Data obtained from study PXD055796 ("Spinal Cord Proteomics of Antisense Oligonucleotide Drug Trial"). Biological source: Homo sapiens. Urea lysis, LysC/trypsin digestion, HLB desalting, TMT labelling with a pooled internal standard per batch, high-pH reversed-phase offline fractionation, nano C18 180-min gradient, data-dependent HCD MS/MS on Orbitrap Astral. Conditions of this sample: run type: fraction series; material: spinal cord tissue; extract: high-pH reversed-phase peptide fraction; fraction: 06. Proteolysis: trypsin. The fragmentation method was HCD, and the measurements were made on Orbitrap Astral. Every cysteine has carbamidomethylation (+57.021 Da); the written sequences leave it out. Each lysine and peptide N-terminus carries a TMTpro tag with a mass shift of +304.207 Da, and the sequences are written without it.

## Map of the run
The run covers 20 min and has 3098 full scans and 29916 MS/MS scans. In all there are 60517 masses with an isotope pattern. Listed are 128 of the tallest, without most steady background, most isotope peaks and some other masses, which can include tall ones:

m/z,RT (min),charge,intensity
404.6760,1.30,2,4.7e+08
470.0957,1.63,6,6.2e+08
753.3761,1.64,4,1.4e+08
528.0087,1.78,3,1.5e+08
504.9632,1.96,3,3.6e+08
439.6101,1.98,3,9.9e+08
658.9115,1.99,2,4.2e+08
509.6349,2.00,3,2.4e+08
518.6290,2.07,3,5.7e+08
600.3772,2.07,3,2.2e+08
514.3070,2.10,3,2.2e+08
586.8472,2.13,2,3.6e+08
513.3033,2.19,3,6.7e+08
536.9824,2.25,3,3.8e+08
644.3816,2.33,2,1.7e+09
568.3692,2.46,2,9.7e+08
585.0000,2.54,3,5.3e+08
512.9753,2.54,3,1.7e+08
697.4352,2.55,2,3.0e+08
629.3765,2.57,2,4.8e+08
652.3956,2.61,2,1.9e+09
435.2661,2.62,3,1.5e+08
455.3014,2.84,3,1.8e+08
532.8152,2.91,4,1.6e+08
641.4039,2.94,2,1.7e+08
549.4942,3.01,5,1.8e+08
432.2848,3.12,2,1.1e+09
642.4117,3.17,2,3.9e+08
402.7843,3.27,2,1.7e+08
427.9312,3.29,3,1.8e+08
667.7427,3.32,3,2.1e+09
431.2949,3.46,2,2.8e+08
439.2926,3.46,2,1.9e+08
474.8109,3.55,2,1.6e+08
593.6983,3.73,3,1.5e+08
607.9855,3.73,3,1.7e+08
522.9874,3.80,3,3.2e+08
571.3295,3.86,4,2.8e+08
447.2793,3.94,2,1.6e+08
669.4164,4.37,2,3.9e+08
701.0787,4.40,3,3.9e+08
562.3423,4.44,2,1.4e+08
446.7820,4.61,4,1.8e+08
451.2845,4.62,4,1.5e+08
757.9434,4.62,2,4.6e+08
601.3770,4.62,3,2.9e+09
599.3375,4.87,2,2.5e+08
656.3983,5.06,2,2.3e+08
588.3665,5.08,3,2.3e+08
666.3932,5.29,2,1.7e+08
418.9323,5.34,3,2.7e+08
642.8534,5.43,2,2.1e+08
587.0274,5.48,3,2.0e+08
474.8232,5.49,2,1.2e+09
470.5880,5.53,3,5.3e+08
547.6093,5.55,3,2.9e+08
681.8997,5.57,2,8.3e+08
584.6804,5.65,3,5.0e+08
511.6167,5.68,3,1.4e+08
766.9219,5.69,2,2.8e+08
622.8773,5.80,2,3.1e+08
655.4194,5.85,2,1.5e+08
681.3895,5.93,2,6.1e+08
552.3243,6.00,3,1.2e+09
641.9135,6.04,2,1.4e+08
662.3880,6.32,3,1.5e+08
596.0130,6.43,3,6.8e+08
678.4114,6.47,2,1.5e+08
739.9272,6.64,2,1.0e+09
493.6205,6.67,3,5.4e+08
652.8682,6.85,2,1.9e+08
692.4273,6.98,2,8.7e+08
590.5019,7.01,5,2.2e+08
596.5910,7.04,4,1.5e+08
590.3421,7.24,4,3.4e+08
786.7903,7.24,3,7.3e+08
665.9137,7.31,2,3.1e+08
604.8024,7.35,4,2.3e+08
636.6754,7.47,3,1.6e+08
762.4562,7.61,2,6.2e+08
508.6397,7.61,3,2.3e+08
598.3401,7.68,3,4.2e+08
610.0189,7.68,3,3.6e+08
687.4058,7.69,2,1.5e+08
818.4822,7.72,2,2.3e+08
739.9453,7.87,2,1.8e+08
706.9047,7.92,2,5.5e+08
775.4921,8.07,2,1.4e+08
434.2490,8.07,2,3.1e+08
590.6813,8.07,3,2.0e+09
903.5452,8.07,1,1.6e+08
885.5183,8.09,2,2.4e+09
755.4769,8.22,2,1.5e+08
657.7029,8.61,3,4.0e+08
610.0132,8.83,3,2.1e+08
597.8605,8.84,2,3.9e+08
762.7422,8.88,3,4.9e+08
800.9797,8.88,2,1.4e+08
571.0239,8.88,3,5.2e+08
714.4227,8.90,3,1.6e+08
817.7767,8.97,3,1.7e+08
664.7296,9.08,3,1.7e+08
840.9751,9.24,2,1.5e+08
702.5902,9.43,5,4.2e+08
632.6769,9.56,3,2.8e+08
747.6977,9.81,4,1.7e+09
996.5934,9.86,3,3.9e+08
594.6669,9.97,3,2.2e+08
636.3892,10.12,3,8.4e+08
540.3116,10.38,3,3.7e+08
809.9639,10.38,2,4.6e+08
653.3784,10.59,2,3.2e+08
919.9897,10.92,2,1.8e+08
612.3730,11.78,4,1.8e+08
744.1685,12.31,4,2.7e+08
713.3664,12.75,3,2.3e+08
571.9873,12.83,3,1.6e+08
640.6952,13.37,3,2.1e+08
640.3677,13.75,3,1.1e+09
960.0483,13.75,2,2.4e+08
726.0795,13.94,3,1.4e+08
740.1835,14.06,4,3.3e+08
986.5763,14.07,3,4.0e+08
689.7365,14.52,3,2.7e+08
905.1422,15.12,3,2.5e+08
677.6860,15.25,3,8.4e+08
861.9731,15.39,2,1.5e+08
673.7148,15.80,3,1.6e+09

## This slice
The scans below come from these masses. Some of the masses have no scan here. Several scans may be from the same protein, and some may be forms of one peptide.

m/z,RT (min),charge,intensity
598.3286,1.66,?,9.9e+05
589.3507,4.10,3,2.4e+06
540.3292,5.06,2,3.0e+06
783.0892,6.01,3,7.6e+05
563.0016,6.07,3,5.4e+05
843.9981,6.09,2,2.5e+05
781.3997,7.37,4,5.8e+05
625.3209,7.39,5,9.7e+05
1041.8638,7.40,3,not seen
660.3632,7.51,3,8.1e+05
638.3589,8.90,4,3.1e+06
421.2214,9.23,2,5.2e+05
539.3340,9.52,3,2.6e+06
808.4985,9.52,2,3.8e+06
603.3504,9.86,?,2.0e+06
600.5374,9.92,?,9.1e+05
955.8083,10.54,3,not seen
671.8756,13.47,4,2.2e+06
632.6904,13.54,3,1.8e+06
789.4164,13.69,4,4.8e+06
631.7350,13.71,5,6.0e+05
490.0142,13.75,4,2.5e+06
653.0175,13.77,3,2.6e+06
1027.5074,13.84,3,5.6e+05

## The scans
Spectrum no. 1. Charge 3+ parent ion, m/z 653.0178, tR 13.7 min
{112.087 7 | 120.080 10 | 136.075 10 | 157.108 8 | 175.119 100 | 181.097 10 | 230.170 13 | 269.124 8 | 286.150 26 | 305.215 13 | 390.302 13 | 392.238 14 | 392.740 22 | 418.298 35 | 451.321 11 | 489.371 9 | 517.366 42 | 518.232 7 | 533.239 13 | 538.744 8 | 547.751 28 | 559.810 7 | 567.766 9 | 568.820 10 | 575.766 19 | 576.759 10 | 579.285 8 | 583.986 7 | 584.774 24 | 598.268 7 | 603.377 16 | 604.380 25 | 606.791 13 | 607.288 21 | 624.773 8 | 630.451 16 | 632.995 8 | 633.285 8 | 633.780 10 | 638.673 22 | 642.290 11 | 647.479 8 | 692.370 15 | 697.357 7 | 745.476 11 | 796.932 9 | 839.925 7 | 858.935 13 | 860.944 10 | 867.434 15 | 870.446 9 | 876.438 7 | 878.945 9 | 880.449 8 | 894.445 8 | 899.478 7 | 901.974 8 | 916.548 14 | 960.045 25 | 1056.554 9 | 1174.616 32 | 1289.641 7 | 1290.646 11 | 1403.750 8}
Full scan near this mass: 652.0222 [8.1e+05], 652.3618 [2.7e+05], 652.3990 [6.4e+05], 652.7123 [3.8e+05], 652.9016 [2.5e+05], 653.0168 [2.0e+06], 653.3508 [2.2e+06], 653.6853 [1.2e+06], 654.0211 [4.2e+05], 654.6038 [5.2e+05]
Peak annotations:
| m/z | ion |
|---|---|
| 112.09 | imm(R-NH3) |
| 157.11 | y1-H2O |
| 175.12 | y1 |
| 181.10 | y3(2+) |
| 305.22 | tag ion |
| 390.30 | a1 |
| 418.30 | b1 |
| 489.37 | a2 |
| 517.37 | b2 |
| 598.27 | y11-NH3(2+) |
| 606.79 | y11(2+) |
| 630.45 | b3 |
| 692.37 | b10(2+) |
| 745.48 | b4 |
Peptide candidates:
#1 LVIDLGEDHSGREGR	0.99

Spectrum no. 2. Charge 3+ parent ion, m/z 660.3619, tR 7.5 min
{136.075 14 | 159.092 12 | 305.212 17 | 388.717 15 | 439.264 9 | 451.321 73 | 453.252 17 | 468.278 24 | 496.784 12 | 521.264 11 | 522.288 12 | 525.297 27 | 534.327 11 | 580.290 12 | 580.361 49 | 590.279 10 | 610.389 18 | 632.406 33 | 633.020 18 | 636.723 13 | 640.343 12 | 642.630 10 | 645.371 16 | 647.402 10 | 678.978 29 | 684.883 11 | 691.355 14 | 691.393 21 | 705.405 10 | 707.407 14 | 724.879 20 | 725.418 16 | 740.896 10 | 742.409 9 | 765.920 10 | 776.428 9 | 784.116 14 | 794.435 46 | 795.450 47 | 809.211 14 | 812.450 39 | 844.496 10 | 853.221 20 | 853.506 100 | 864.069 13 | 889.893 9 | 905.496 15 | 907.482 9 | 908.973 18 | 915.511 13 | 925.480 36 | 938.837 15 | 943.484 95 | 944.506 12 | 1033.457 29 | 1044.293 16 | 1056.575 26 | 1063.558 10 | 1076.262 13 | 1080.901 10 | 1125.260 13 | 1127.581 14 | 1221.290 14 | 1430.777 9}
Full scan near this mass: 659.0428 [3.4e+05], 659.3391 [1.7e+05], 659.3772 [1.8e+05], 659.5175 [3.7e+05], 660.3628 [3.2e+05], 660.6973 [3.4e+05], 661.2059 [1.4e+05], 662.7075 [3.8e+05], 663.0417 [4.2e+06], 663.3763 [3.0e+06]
Peak annotations:
| m/z | ion |
|---|---|
| 136.08 | imm(Y) |
| 305.21 | tag ion |
| 451.32 | y1 |
| 453.25 | y5-H2O(2+) |
| 468.28 | b1 |
| 525.30 | b2 |
| 580.36 | y2 |
| 610.39 | a3 |
| 691.39 | y3-NH3 |
| 707.41 | b4-H2O |
| 725.42 | b4 |
| 794.44 | b5-H2O |
| 795.45 | y4 |
| 812.45 | b5 |
| 905.50 | y5-H2O |
| 925.48 | b6-H2O |
| 943.48 | b6 |
| 1056.58 | b7 |
Peptide candidates:
#1 YGISSMIQSQEK	0.99

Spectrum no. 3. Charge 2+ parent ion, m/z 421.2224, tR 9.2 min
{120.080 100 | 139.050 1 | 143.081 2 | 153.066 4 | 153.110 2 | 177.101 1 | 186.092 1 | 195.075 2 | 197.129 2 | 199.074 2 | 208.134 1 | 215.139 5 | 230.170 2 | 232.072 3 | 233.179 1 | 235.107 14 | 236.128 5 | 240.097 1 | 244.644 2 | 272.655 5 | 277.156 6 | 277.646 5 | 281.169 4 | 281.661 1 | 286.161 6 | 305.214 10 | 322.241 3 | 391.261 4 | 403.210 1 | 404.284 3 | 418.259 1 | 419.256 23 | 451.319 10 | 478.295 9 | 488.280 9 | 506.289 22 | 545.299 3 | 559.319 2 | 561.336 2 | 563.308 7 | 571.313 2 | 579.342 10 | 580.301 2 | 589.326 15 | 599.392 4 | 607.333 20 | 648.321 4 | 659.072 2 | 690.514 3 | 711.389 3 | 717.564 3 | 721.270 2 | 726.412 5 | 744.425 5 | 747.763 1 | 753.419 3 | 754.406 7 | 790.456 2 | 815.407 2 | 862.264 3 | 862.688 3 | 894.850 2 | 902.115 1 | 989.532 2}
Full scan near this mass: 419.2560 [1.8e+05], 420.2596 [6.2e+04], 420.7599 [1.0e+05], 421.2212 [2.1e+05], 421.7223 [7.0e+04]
Peak annotations: none
Peptide candidates: not identified

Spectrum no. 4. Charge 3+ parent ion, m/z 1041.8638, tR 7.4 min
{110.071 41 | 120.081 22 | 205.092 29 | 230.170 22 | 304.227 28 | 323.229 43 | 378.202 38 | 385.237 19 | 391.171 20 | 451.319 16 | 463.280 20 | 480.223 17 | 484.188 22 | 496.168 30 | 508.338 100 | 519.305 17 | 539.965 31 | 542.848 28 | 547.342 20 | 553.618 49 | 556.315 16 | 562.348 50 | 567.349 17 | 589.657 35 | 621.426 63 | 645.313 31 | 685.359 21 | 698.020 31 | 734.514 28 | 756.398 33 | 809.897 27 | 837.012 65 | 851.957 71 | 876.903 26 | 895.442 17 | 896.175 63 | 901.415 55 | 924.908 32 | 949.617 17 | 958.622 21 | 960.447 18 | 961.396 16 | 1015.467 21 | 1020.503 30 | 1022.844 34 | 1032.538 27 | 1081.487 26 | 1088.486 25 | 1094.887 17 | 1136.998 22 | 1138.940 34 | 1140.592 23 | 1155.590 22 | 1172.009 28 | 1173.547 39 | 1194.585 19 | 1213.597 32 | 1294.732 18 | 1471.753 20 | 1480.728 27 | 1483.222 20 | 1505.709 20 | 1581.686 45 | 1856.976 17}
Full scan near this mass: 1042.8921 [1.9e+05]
Peak annotations:
| m/z | ion |
|---|---|
| 110.07 | imm(H) |
| 451.32 | y1 |
| 508.34 | y2 |
| 542.85 | y7(2+) |
| 556.32 | b2 |
| 621.43 | y3 |
| 645.31 | b8-H2O(2+) |
| 685.36 | b3 |
| 734.51 | y4 |
| 756.40 | b4 |
| 1020.50 | b6 |
| 1088.49 | b15(2+) |
| 1137.00 | b16-NH3(2+) |
Peptide candidates:
#1 HNEAYTWTNPTCCVHNVIIGK isolated at M+1	0.99

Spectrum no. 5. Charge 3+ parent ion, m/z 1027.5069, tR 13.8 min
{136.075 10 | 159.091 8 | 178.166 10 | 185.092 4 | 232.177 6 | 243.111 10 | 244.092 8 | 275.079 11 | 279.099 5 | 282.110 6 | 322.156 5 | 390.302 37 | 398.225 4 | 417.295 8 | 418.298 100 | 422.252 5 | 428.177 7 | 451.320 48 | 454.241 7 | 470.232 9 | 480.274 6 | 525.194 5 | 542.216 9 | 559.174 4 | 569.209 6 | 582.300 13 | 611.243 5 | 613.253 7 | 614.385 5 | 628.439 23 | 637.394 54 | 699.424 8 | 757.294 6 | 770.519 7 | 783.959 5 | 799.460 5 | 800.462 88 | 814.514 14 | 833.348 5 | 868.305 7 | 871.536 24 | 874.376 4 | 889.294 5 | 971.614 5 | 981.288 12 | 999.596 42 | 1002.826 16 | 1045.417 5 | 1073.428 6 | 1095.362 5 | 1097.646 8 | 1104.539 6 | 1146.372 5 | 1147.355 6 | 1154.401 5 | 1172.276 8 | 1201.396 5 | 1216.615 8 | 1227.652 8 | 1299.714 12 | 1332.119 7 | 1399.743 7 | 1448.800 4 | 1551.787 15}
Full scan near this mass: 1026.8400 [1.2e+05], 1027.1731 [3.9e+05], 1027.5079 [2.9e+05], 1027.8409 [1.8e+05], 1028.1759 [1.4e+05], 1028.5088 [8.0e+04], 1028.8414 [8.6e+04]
Peak annotations:
| m/z | ion |
|---|---|
| 136.08 | imm(Y) |
| 159.09 | imm(W) |
| 185.09 | int. PS |
| 243.11 | int. QN |
| 244.09 | int. DQ |
| 275.08 | int. NC |
| 279.10 | int. YD |
| 390.30 | a1 |
| 418.30 | b1 |
| 428.18 | int. QPSD |
| 451.32 | y1 |
| 542.22 | int. PSDQN |
| 582.30 | int. PLWGQ |
| 628.44 | b3 |
| 637.39 | y2 |
| 800.46 | y3 |
| 814.51 | b4 |
| 871.54 | b5 |
| 999.60 | b6 |
| 1216.62 | y7 |
Peptide candidates:
#1 LPLWGQPSDQNCYDDSVYWK isolated at M+1	0.90

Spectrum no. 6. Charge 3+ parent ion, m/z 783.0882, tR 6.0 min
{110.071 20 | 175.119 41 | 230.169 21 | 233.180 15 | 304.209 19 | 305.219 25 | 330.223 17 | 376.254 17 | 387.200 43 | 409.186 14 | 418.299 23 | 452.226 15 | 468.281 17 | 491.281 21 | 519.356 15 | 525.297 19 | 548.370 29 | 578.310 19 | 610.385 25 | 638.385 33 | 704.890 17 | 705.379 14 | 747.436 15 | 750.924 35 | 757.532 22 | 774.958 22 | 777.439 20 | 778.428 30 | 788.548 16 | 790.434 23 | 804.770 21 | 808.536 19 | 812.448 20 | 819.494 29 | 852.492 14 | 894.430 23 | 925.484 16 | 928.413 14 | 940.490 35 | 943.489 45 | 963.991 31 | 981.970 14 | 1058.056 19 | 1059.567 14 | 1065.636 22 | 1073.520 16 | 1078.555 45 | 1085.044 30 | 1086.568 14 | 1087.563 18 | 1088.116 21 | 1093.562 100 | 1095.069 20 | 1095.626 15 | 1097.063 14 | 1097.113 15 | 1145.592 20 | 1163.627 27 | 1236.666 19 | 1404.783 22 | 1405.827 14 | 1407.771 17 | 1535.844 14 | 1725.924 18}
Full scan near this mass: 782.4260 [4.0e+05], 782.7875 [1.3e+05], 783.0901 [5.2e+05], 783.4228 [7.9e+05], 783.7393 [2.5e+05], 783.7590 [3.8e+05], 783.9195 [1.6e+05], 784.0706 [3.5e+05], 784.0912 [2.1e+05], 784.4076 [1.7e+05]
Against scan 2, the neutral mass is about 368.18 Da heavier. Shared peaks include scan 2's b1, b2, b5 and b6. Shifted by that mass: that scan's y1 to 819.49 (y4 here), y4 to 1163.63 (y7 here).
Peak annotations:
| m/z | ion |
|---|---|
| 175.12 | y1 |
| 387.20 | y3 |
| 468.28 | b1 |
| 525.30 | b2 |
| 610.39 | a3 |
| 638.39 | b3 |
| 777.44 | int. SQEK |
| 812.45 | b5 |
| 819.49 | y4 |
| 925.48 | b6-H2O |
| 940.49 | y14(2+) |
| 943.49 | b6 |
| 1059.57 | y6-NH3 |
| 1078.56 | b14-NH3(2+) |
| 1163.63 | y7 |
| 1404.78 | y9 |
| 1535.84 | y10 |
Peptide candidates:
#1 YGISSMIQSQEKPDR	0.99

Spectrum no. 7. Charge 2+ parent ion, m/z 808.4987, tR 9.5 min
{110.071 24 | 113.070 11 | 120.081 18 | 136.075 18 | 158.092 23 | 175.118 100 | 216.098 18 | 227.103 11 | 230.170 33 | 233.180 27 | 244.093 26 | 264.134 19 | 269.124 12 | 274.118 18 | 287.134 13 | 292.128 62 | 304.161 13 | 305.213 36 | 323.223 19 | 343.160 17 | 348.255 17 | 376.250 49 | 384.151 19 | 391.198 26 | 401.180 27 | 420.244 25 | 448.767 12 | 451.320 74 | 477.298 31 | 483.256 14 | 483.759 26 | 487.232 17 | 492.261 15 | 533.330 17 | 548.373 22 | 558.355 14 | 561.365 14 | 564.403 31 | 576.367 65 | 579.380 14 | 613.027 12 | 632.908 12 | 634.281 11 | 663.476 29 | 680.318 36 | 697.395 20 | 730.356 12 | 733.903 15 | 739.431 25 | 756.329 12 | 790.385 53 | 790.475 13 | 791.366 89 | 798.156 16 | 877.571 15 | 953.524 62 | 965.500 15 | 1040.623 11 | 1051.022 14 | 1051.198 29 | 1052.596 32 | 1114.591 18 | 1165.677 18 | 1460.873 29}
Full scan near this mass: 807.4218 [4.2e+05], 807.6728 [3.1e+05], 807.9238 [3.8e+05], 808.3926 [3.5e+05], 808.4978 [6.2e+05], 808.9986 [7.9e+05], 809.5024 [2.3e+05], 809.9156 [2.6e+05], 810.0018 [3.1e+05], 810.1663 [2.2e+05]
Peak annotations:
| m/z | ion |
|---|---|
| 136.08 | imm(Y) |
| 305.21 | tag ion |
| 348.26 | a1 |
| 376.25 | b1 |
| 451.32 | y1 |
| 477.30 | b2 |
| 548.37 | a3 |
| 558.36 | b3-H2O |
| 564.40 | y2 |
| 576.37 | b3 |
| 663.48 | y3 |
| 739.43 | b4 |
| 877.57 | y5 |
| 953.52 | b6 |
| 1040.62 | y6 |
| 1052.60 | b7 |
| 1165.68 | b8 |
Peptide candidates:
#1 ATVYVDVLK	0.99

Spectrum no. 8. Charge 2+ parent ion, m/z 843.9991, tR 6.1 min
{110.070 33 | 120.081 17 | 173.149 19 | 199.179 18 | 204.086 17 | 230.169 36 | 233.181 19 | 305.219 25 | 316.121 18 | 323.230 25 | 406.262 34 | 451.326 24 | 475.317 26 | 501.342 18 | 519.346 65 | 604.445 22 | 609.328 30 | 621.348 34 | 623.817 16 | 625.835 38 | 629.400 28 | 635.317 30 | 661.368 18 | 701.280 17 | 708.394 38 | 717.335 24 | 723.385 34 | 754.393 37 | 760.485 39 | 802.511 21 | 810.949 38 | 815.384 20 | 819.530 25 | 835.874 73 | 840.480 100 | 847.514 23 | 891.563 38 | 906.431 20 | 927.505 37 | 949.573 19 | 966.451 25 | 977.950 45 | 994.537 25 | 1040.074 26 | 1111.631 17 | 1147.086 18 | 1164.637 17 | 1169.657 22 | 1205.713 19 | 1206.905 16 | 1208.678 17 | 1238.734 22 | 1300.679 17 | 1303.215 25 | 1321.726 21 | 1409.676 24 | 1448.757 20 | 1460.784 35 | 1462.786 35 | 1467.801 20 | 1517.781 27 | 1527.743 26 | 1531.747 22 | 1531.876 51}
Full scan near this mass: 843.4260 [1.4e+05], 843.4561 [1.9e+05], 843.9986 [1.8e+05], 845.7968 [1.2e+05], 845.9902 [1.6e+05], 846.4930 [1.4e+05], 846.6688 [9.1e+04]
Peak annotations:
| m/z | ion |
|---|---|
| 406.26 | b1 |
| 451.33 | y1 |
| 501.34 | b2-H2O |
| 519.35 | b2 |
| 604.45 | a3 |
| 760.49 | b4 |
| 819.53 | a5 |
| 840.48 | y4 |
| 847.51 | b5 |
| 927.51 | y5 |
Peptide candidates:
#1 TIIQSPYEK	0.98

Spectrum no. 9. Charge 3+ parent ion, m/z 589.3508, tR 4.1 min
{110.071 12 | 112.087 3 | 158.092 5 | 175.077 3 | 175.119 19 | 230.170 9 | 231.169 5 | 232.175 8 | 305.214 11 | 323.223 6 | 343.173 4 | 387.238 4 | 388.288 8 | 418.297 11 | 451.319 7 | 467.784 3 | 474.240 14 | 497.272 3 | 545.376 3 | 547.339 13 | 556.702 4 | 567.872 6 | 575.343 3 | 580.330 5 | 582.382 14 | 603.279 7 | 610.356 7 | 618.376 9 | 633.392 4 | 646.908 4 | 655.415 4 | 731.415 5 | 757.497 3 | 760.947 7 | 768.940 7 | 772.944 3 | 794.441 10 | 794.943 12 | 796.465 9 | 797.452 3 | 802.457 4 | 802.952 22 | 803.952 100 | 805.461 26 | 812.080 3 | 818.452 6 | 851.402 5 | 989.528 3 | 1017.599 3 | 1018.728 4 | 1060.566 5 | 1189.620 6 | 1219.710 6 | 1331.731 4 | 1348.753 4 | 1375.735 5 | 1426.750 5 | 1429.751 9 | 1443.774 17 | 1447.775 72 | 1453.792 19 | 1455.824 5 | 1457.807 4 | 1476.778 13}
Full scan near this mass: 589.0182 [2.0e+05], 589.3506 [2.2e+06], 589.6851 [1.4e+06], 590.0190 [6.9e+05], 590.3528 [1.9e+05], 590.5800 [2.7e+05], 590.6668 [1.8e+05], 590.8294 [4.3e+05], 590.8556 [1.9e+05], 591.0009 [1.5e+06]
Peak annotations:
| m/z | ion |
|---|---|
| 112.09 | imm(R-NH3) |
| 158.09 | y1-NH3 |
| 175.12 | y1 |
| 305.21 | tag ion |
| 343.17 | y4-NH3 |
| 418.30 | b1 |
| 474.24 | y5 |
| 547.34 | b2 |
| 582.38 | b5(2+) |
| 603.28 | y6 |
| 610.36 | y9(2+) |
| 618.38 | b3 |
| 646.91 | b6(2+) |
| 760.95 | b9(2+) |
| 796.47 | b10(2+) |
| 1219.71 | y9 |
| 1348.75 | y10 |
Peptide candidates:
#1 LEALKENGGAR	0.99

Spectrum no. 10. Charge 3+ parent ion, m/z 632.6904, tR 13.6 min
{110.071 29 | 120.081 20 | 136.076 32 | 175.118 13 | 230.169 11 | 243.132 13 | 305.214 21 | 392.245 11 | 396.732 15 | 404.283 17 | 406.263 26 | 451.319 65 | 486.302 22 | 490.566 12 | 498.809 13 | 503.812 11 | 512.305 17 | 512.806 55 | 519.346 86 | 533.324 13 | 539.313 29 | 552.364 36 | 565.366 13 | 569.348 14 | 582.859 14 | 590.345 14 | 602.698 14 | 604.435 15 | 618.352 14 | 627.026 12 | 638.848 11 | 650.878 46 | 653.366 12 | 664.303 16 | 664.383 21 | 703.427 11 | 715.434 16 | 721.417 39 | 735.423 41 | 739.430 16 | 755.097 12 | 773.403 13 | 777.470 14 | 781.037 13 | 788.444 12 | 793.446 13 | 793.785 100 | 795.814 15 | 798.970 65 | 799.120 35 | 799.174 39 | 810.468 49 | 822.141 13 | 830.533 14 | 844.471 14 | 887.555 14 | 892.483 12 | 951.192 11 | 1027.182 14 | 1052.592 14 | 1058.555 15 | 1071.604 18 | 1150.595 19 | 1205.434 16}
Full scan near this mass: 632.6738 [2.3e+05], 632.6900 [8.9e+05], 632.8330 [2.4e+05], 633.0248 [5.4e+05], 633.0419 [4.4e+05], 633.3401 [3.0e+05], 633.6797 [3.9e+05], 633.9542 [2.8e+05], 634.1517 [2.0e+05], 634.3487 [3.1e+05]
Peak annotations:
| m/z | ion |
|---|---|
| 120.08 | imm(F) |
| 136.08 | imm(Y) |
| 305.21 | tag ion |
| 392.25 | b1 |
| 451.32 | y1 |
| 539.31 | b2 |
| 552.36 | y2 |
| 715.43 | y3 |
| 721.42 | b4-H2O |
| 739.43 | b4 |
| 810.47 | b5 |
| 844.47 | y4 |
| 1052.59 | b7 |
Peptide candidates:
#1 SFLSALEEYTK	0.99

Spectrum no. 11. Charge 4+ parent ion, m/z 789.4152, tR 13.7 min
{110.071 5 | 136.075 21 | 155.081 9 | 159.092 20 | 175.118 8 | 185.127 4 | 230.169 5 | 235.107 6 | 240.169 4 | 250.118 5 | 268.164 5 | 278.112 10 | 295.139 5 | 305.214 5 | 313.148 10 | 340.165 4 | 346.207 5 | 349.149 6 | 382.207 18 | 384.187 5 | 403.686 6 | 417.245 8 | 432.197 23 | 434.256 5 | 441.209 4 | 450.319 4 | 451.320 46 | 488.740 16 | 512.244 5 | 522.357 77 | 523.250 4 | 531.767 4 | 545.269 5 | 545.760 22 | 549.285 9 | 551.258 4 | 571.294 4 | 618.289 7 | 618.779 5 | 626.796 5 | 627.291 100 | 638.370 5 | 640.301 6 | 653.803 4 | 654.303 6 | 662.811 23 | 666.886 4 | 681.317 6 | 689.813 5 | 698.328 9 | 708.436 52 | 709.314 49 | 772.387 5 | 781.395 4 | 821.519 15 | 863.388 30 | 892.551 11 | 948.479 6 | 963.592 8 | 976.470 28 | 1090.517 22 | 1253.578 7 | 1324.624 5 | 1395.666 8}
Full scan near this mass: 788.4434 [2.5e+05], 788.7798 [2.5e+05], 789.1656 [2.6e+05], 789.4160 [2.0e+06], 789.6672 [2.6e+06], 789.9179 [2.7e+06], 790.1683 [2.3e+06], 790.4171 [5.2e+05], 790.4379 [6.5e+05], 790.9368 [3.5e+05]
Peak annotations:
| m/z | ion |
|---|---|
| 136.08 | imm(Y) |
| 155.08 | int. PG |
| 159.09 | imm(W) |
| 185.13 | int. AL |
| 235.11 | int. YA |
| 250.12 | int. NY-CO |
| 268.16 | int. PGL |
| 278.11 | int. NY |
| 295.14 | int. PSQ-H2O |
| 305.21 | tag ion |
| 313.15 | int. PSQ |
| 346.21 | y3-NH3(2+) |
| 349.15 | int. NYA |
| 382.21 | int. PGLN |
| 384.19 | int. PSQA |
| 434.26 | b1 |
| 451.32 | y1 |
| 522.36 | y2 |
| 545.27 | int. PGLNY |
| 549.29 | b2 |
| 638.37 | y9(2+) |
| 666.89 | y10(2+) |
| 681.32 | a3 |
| 708.44 | y3 |
| 709.31 | b3 |
| 821.52 | y4 |
| 863.39 | b5 |
| 892.55 | y5 |
| 948.48 | a6 |
| 963.59 | y6 |
| 976.47 | b6 |
| 1090.52 | b7 |
| 1253.58 | b8 |
| 1324.62 | b9 |
| 1395.67 | b10 |
Peptide candidates:
#1 EDCPGLNYAALVSGAGPSQAALWAK	0.99

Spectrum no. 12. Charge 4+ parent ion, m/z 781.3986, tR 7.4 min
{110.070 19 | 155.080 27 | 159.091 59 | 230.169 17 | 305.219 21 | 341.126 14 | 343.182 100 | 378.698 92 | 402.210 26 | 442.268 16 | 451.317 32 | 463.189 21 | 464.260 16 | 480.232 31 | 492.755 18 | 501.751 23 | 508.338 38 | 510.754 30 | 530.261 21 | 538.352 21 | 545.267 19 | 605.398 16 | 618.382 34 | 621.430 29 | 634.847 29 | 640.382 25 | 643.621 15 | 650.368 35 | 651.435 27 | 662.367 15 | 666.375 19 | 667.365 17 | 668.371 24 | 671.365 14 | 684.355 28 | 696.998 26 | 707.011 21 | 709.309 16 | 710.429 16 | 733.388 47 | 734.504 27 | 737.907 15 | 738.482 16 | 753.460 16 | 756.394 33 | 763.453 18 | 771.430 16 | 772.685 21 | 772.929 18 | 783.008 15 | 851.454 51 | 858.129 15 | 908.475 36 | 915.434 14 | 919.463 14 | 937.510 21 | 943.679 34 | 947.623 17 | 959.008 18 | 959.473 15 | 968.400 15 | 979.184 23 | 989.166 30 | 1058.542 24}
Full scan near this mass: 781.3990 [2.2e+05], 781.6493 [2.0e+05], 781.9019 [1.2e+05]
Peak annotations:
| m/z | ion |
|---|---|
| 110.07 | imm(H) |
| 159.09 | imm(W) |
| 343.18 | b3(2+) |
| 378.70 | b4(2+) |
| 442.27 | b1 |
| 451.32 | y1 |
| 464.26 | int. HNVI |
| 501.75 | b6-H2O(2+) |
| 508.34 | y2 |
| 510.75 | b6(2+) |
| 621.43 | y3 |
| 734.50 | y4 |
| 756.39 | b4 |
| 851.45 | y12(2+) |
| 908.48 | y13(2+) |
| 919.46 | b5 |
| 947.62 | y6 |
| 959.01 | y14(2+) |
Peptide candidates:
#1 HNEAYTWTNPTCCVHNVIIGK	0.99

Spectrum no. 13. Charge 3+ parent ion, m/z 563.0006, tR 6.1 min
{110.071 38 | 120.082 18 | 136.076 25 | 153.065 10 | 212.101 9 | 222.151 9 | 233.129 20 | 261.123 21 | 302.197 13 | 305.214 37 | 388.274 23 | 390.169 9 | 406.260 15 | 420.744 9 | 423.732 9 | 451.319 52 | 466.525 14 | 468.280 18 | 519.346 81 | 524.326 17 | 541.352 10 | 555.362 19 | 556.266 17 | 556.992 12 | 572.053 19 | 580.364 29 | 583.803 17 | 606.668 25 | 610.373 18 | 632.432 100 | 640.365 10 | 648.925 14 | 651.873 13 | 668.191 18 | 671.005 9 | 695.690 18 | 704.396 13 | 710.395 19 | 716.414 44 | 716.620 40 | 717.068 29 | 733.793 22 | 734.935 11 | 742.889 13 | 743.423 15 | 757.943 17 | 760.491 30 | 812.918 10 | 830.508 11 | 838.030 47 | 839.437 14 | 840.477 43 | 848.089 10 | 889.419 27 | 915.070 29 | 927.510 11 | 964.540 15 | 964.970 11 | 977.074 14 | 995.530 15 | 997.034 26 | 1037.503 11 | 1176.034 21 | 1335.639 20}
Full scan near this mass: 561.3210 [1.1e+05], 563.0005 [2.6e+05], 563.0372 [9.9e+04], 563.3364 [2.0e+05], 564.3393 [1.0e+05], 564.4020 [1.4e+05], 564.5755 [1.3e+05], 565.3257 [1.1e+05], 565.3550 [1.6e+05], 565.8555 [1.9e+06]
The same neutral mass as scan 8, at another charge and at about the same time. The peaks in common include scan 8's b1, b2, b4, y1, y4 and y5.
Peak annotations:
| m/z | ion |
|---|---|
| 136.08 | imm(Y) |
| 305.21 | tag ion |
| 406.26 | b1 |
| 420.74 | y4(2+) |
| 451.32 | y1 |
| 519.35 | b2 |
| 556.99 | p-H2O(3+) |
| 580.36 | y2 |
| 632.43 | b3 |
| 743.42 | y3 |
| 760.49 | b4 |
| 830.51 | b5-NH3 |
| 840.48 | y4 |
| 927.51 | y5 |
Peptide candidates:
#1 TIIQSPYEK	0.99

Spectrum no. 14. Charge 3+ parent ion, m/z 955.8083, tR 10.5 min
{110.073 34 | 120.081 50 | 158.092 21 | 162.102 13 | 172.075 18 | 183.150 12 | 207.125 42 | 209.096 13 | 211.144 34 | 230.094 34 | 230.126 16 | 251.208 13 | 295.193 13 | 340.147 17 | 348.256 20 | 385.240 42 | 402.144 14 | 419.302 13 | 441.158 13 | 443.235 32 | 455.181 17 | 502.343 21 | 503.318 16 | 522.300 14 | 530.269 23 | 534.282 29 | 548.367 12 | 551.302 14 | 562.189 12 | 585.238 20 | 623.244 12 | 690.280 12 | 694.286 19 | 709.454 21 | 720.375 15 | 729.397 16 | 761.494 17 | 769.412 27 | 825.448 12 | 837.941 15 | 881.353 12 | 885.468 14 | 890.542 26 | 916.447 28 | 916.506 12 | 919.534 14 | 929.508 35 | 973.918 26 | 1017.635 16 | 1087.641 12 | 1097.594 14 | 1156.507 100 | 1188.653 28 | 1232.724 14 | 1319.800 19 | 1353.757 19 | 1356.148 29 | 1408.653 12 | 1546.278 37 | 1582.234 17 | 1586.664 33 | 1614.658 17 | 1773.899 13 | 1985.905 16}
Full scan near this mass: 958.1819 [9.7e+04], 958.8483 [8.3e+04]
Peak annotations:
| m/z | ion |
|---|---|
| 110.07 | imm(H) |
| 120.08 | imm(F) |
| 534.28 | b2 |
| 1017.64 | y6 |
| 1156.51 | b6 |
| 1586.66 | a10 |
| 1614.66 | b10 |
Peptide candidates:
#1 DNWFCEPCSNPHPLVWAK	0.90

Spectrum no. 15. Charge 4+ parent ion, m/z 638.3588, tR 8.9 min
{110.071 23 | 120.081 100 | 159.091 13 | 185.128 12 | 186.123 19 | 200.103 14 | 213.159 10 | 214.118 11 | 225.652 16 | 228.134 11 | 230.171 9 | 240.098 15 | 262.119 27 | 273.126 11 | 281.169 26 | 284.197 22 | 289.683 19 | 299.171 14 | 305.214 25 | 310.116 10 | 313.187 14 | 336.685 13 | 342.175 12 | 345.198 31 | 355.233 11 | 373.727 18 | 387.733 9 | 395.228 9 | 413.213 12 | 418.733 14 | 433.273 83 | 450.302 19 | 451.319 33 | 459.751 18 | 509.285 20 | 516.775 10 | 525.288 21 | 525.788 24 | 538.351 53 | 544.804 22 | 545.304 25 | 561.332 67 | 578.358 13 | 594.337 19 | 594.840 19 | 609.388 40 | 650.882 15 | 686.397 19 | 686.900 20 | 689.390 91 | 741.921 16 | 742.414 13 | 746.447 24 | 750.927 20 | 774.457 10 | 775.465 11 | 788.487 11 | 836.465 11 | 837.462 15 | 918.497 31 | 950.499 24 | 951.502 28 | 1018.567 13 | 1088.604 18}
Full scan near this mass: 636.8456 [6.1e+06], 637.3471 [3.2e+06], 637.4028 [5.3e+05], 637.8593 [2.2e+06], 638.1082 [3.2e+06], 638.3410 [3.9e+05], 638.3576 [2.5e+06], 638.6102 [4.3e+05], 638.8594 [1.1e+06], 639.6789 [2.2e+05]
Peak annotations:
| m/z | ion |
|---|---|
| 110.07 | imm(H) |
| 120.08 | imm(F) |
| 185.13 | int. AL |
| 186.12 | int. NV-CO |
| 200.10 | int. QA |
| 213.16 | int. LV |
| 214.12 | int. NV |
| 228.13 | int. VQ |
| 262.12 | int. FN |
| 284.20 | int. ALV |
| 299.17 | int. VQA |
| 305.21 | tag ion |
| 310.12 | int. GDH |
| 313.19 | int. QAL |
| 342.18 | int. NVQ |
| 355.23 | int. ALVA |
| 373.73 | y4(2+) |
| 413.21 | int. NVQA |
| 433.27 | b1 |
| 451.32 | y1 |
| 459.75 | y6(2+) |
| 509.29 | y7(2+) |
| 538.35 | y2 |
| 544.80 | y8(2+) |
| 545.30 | y8(2+) 13C |
| 561.33 | b2 |
| 594.34 | y9(2+) |
| 594.84 | y9(2+) 13C |
| 609.39 | y3 |
| 650.88 | y10(2+) |
| 686.40 | y11(2+) |
| 686.90 | y11(2+) 13C |
| 689.39 | b3 |
| 741.92 | y12-NH3(2+) |
| 746.45 | y4 |
| 836.47 | b4 |
| 837.46 | b4 13C |
| 918.50 | y6 |
| 950.50 | b5 |
| 951.50 | b5 13C |
| 1088.60 | y8 |
Peptide candidates:
#1 QQQFNVQALVAVGDHASK isolated at M+2	0.99

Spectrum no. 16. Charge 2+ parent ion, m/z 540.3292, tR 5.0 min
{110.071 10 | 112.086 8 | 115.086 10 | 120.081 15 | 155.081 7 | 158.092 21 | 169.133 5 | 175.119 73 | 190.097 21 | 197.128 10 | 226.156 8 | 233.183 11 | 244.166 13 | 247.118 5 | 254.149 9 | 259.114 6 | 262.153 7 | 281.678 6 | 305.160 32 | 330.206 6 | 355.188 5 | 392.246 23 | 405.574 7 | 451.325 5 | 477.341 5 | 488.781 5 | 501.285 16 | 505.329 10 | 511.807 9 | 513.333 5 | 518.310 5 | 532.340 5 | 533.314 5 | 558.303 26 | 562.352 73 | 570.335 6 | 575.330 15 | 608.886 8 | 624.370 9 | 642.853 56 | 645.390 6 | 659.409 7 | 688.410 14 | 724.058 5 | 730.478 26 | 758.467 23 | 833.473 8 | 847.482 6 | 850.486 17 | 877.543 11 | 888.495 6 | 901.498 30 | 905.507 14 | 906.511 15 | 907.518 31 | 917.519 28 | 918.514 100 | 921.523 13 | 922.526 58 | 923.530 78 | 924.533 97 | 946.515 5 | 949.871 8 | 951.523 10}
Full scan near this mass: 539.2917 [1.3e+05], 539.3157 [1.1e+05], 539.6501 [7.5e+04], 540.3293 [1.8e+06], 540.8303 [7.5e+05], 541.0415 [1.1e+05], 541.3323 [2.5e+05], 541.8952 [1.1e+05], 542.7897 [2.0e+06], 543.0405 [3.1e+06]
Peak annotations:
| m/z | ion |
|---|---|
| 112.09 | imm(R-NH3) |
| 120.08 | imm(F) |
| 158.09 | y1-NH3 |
| 175.12 | y1 |
| 254.15 | int. GPV |
| 305.16 | y2-NH3 |
| 392.25 | b1 |
| 501.29 | y4-NH3 |
| 505.33 | b2 |
| 518.31 | y4 |
| 558.30 | y5-NH3 |
| 562.35 | b3 |
| 575.33 | y5 |
| 659.41 | b4 |
| 688.41 | y6 |
| 730.48 | a5 |
| 758.47 | b5 |
Peptide candidates:
#1 SIGPVFR	0.99

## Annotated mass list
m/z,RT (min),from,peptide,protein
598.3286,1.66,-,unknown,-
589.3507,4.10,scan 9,LEALKENGGAR,APOA1
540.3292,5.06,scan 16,SIGPVFR,DARS1
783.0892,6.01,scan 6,YGISSMIQSQEKPDR,DARS1
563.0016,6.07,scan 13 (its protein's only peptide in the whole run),TIIQSPYEK,SNTB1 (rests on one peptide)
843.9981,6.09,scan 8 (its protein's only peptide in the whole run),TIIQSPYEK,SNTB1 (rests on one peptide)
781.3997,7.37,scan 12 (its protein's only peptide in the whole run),HNEAYTWTNPTCCVHNVIIGK,OSBPL2 (rests on one peptide)
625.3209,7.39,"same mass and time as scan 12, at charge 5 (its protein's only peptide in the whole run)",HNEAYTWTNPTCCVHNVIIGK,OSBPL2 (rests on one peptide)
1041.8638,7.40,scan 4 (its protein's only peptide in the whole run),HNEAYTWTNPTCCVHNVIIGK isolated at M+1,OSBPL2 (rests on one peptide)
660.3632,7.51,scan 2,YGISSMIQSQEK,DARS1
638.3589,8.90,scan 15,QQQFNVQALVAVGDHASK isolated at M+2,DARS1
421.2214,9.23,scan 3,unknown,-
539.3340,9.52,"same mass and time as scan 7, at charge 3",ATVYVDVLK,APOA1
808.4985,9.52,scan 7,ATVYVDVLK,APOA1
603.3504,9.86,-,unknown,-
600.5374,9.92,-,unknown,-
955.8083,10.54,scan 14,DNWFCEPCSNPHPLVWAK,ZMYND8
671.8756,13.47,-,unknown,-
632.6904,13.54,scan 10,SFLSALEEYTK,APOA1
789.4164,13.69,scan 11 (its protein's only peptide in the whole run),EDCPGLNYAALVSGAGPSQAALWAK,QPRT (rests on one peptide)
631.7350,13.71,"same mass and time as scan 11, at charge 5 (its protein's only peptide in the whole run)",EDCPGLNYAALVSGAGPSQAALWAK,QPRT (rests on one peptide)
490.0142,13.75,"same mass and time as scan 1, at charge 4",LVIDLGEDHSGREGR,ZMYND8
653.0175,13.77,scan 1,LVIDLGEDHSGREGR,ZMYND8
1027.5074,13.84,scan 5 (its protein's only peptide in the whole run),LPLWGQPSDQNCYDDSVYWK isolated at M+1,RHAG (rests on one peptide)

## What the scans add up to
- Scans 1 and 14: 2 peptides of MYND-type zinc finger-containing chromatin reader ZMYND8 (ZMYND8, Q9ULU4). These scans cover residues 267-284 and 713-727 of its 1186 residues.
- Scans 2, 6, 15 and 16: 4 peptides of Aspartate--tRNA ligase, cytoplasmic (DARS1, P14868). These scans cover residues 29-43, 82-99 and 267-273 of its 501 residues.
- Scans 7, 9 and 10: 3 peptides of Apolipoprotein A-I (APOA1, P02647). These scans cover residues 39-47, 202-212 and 252-262 of its 267 residues.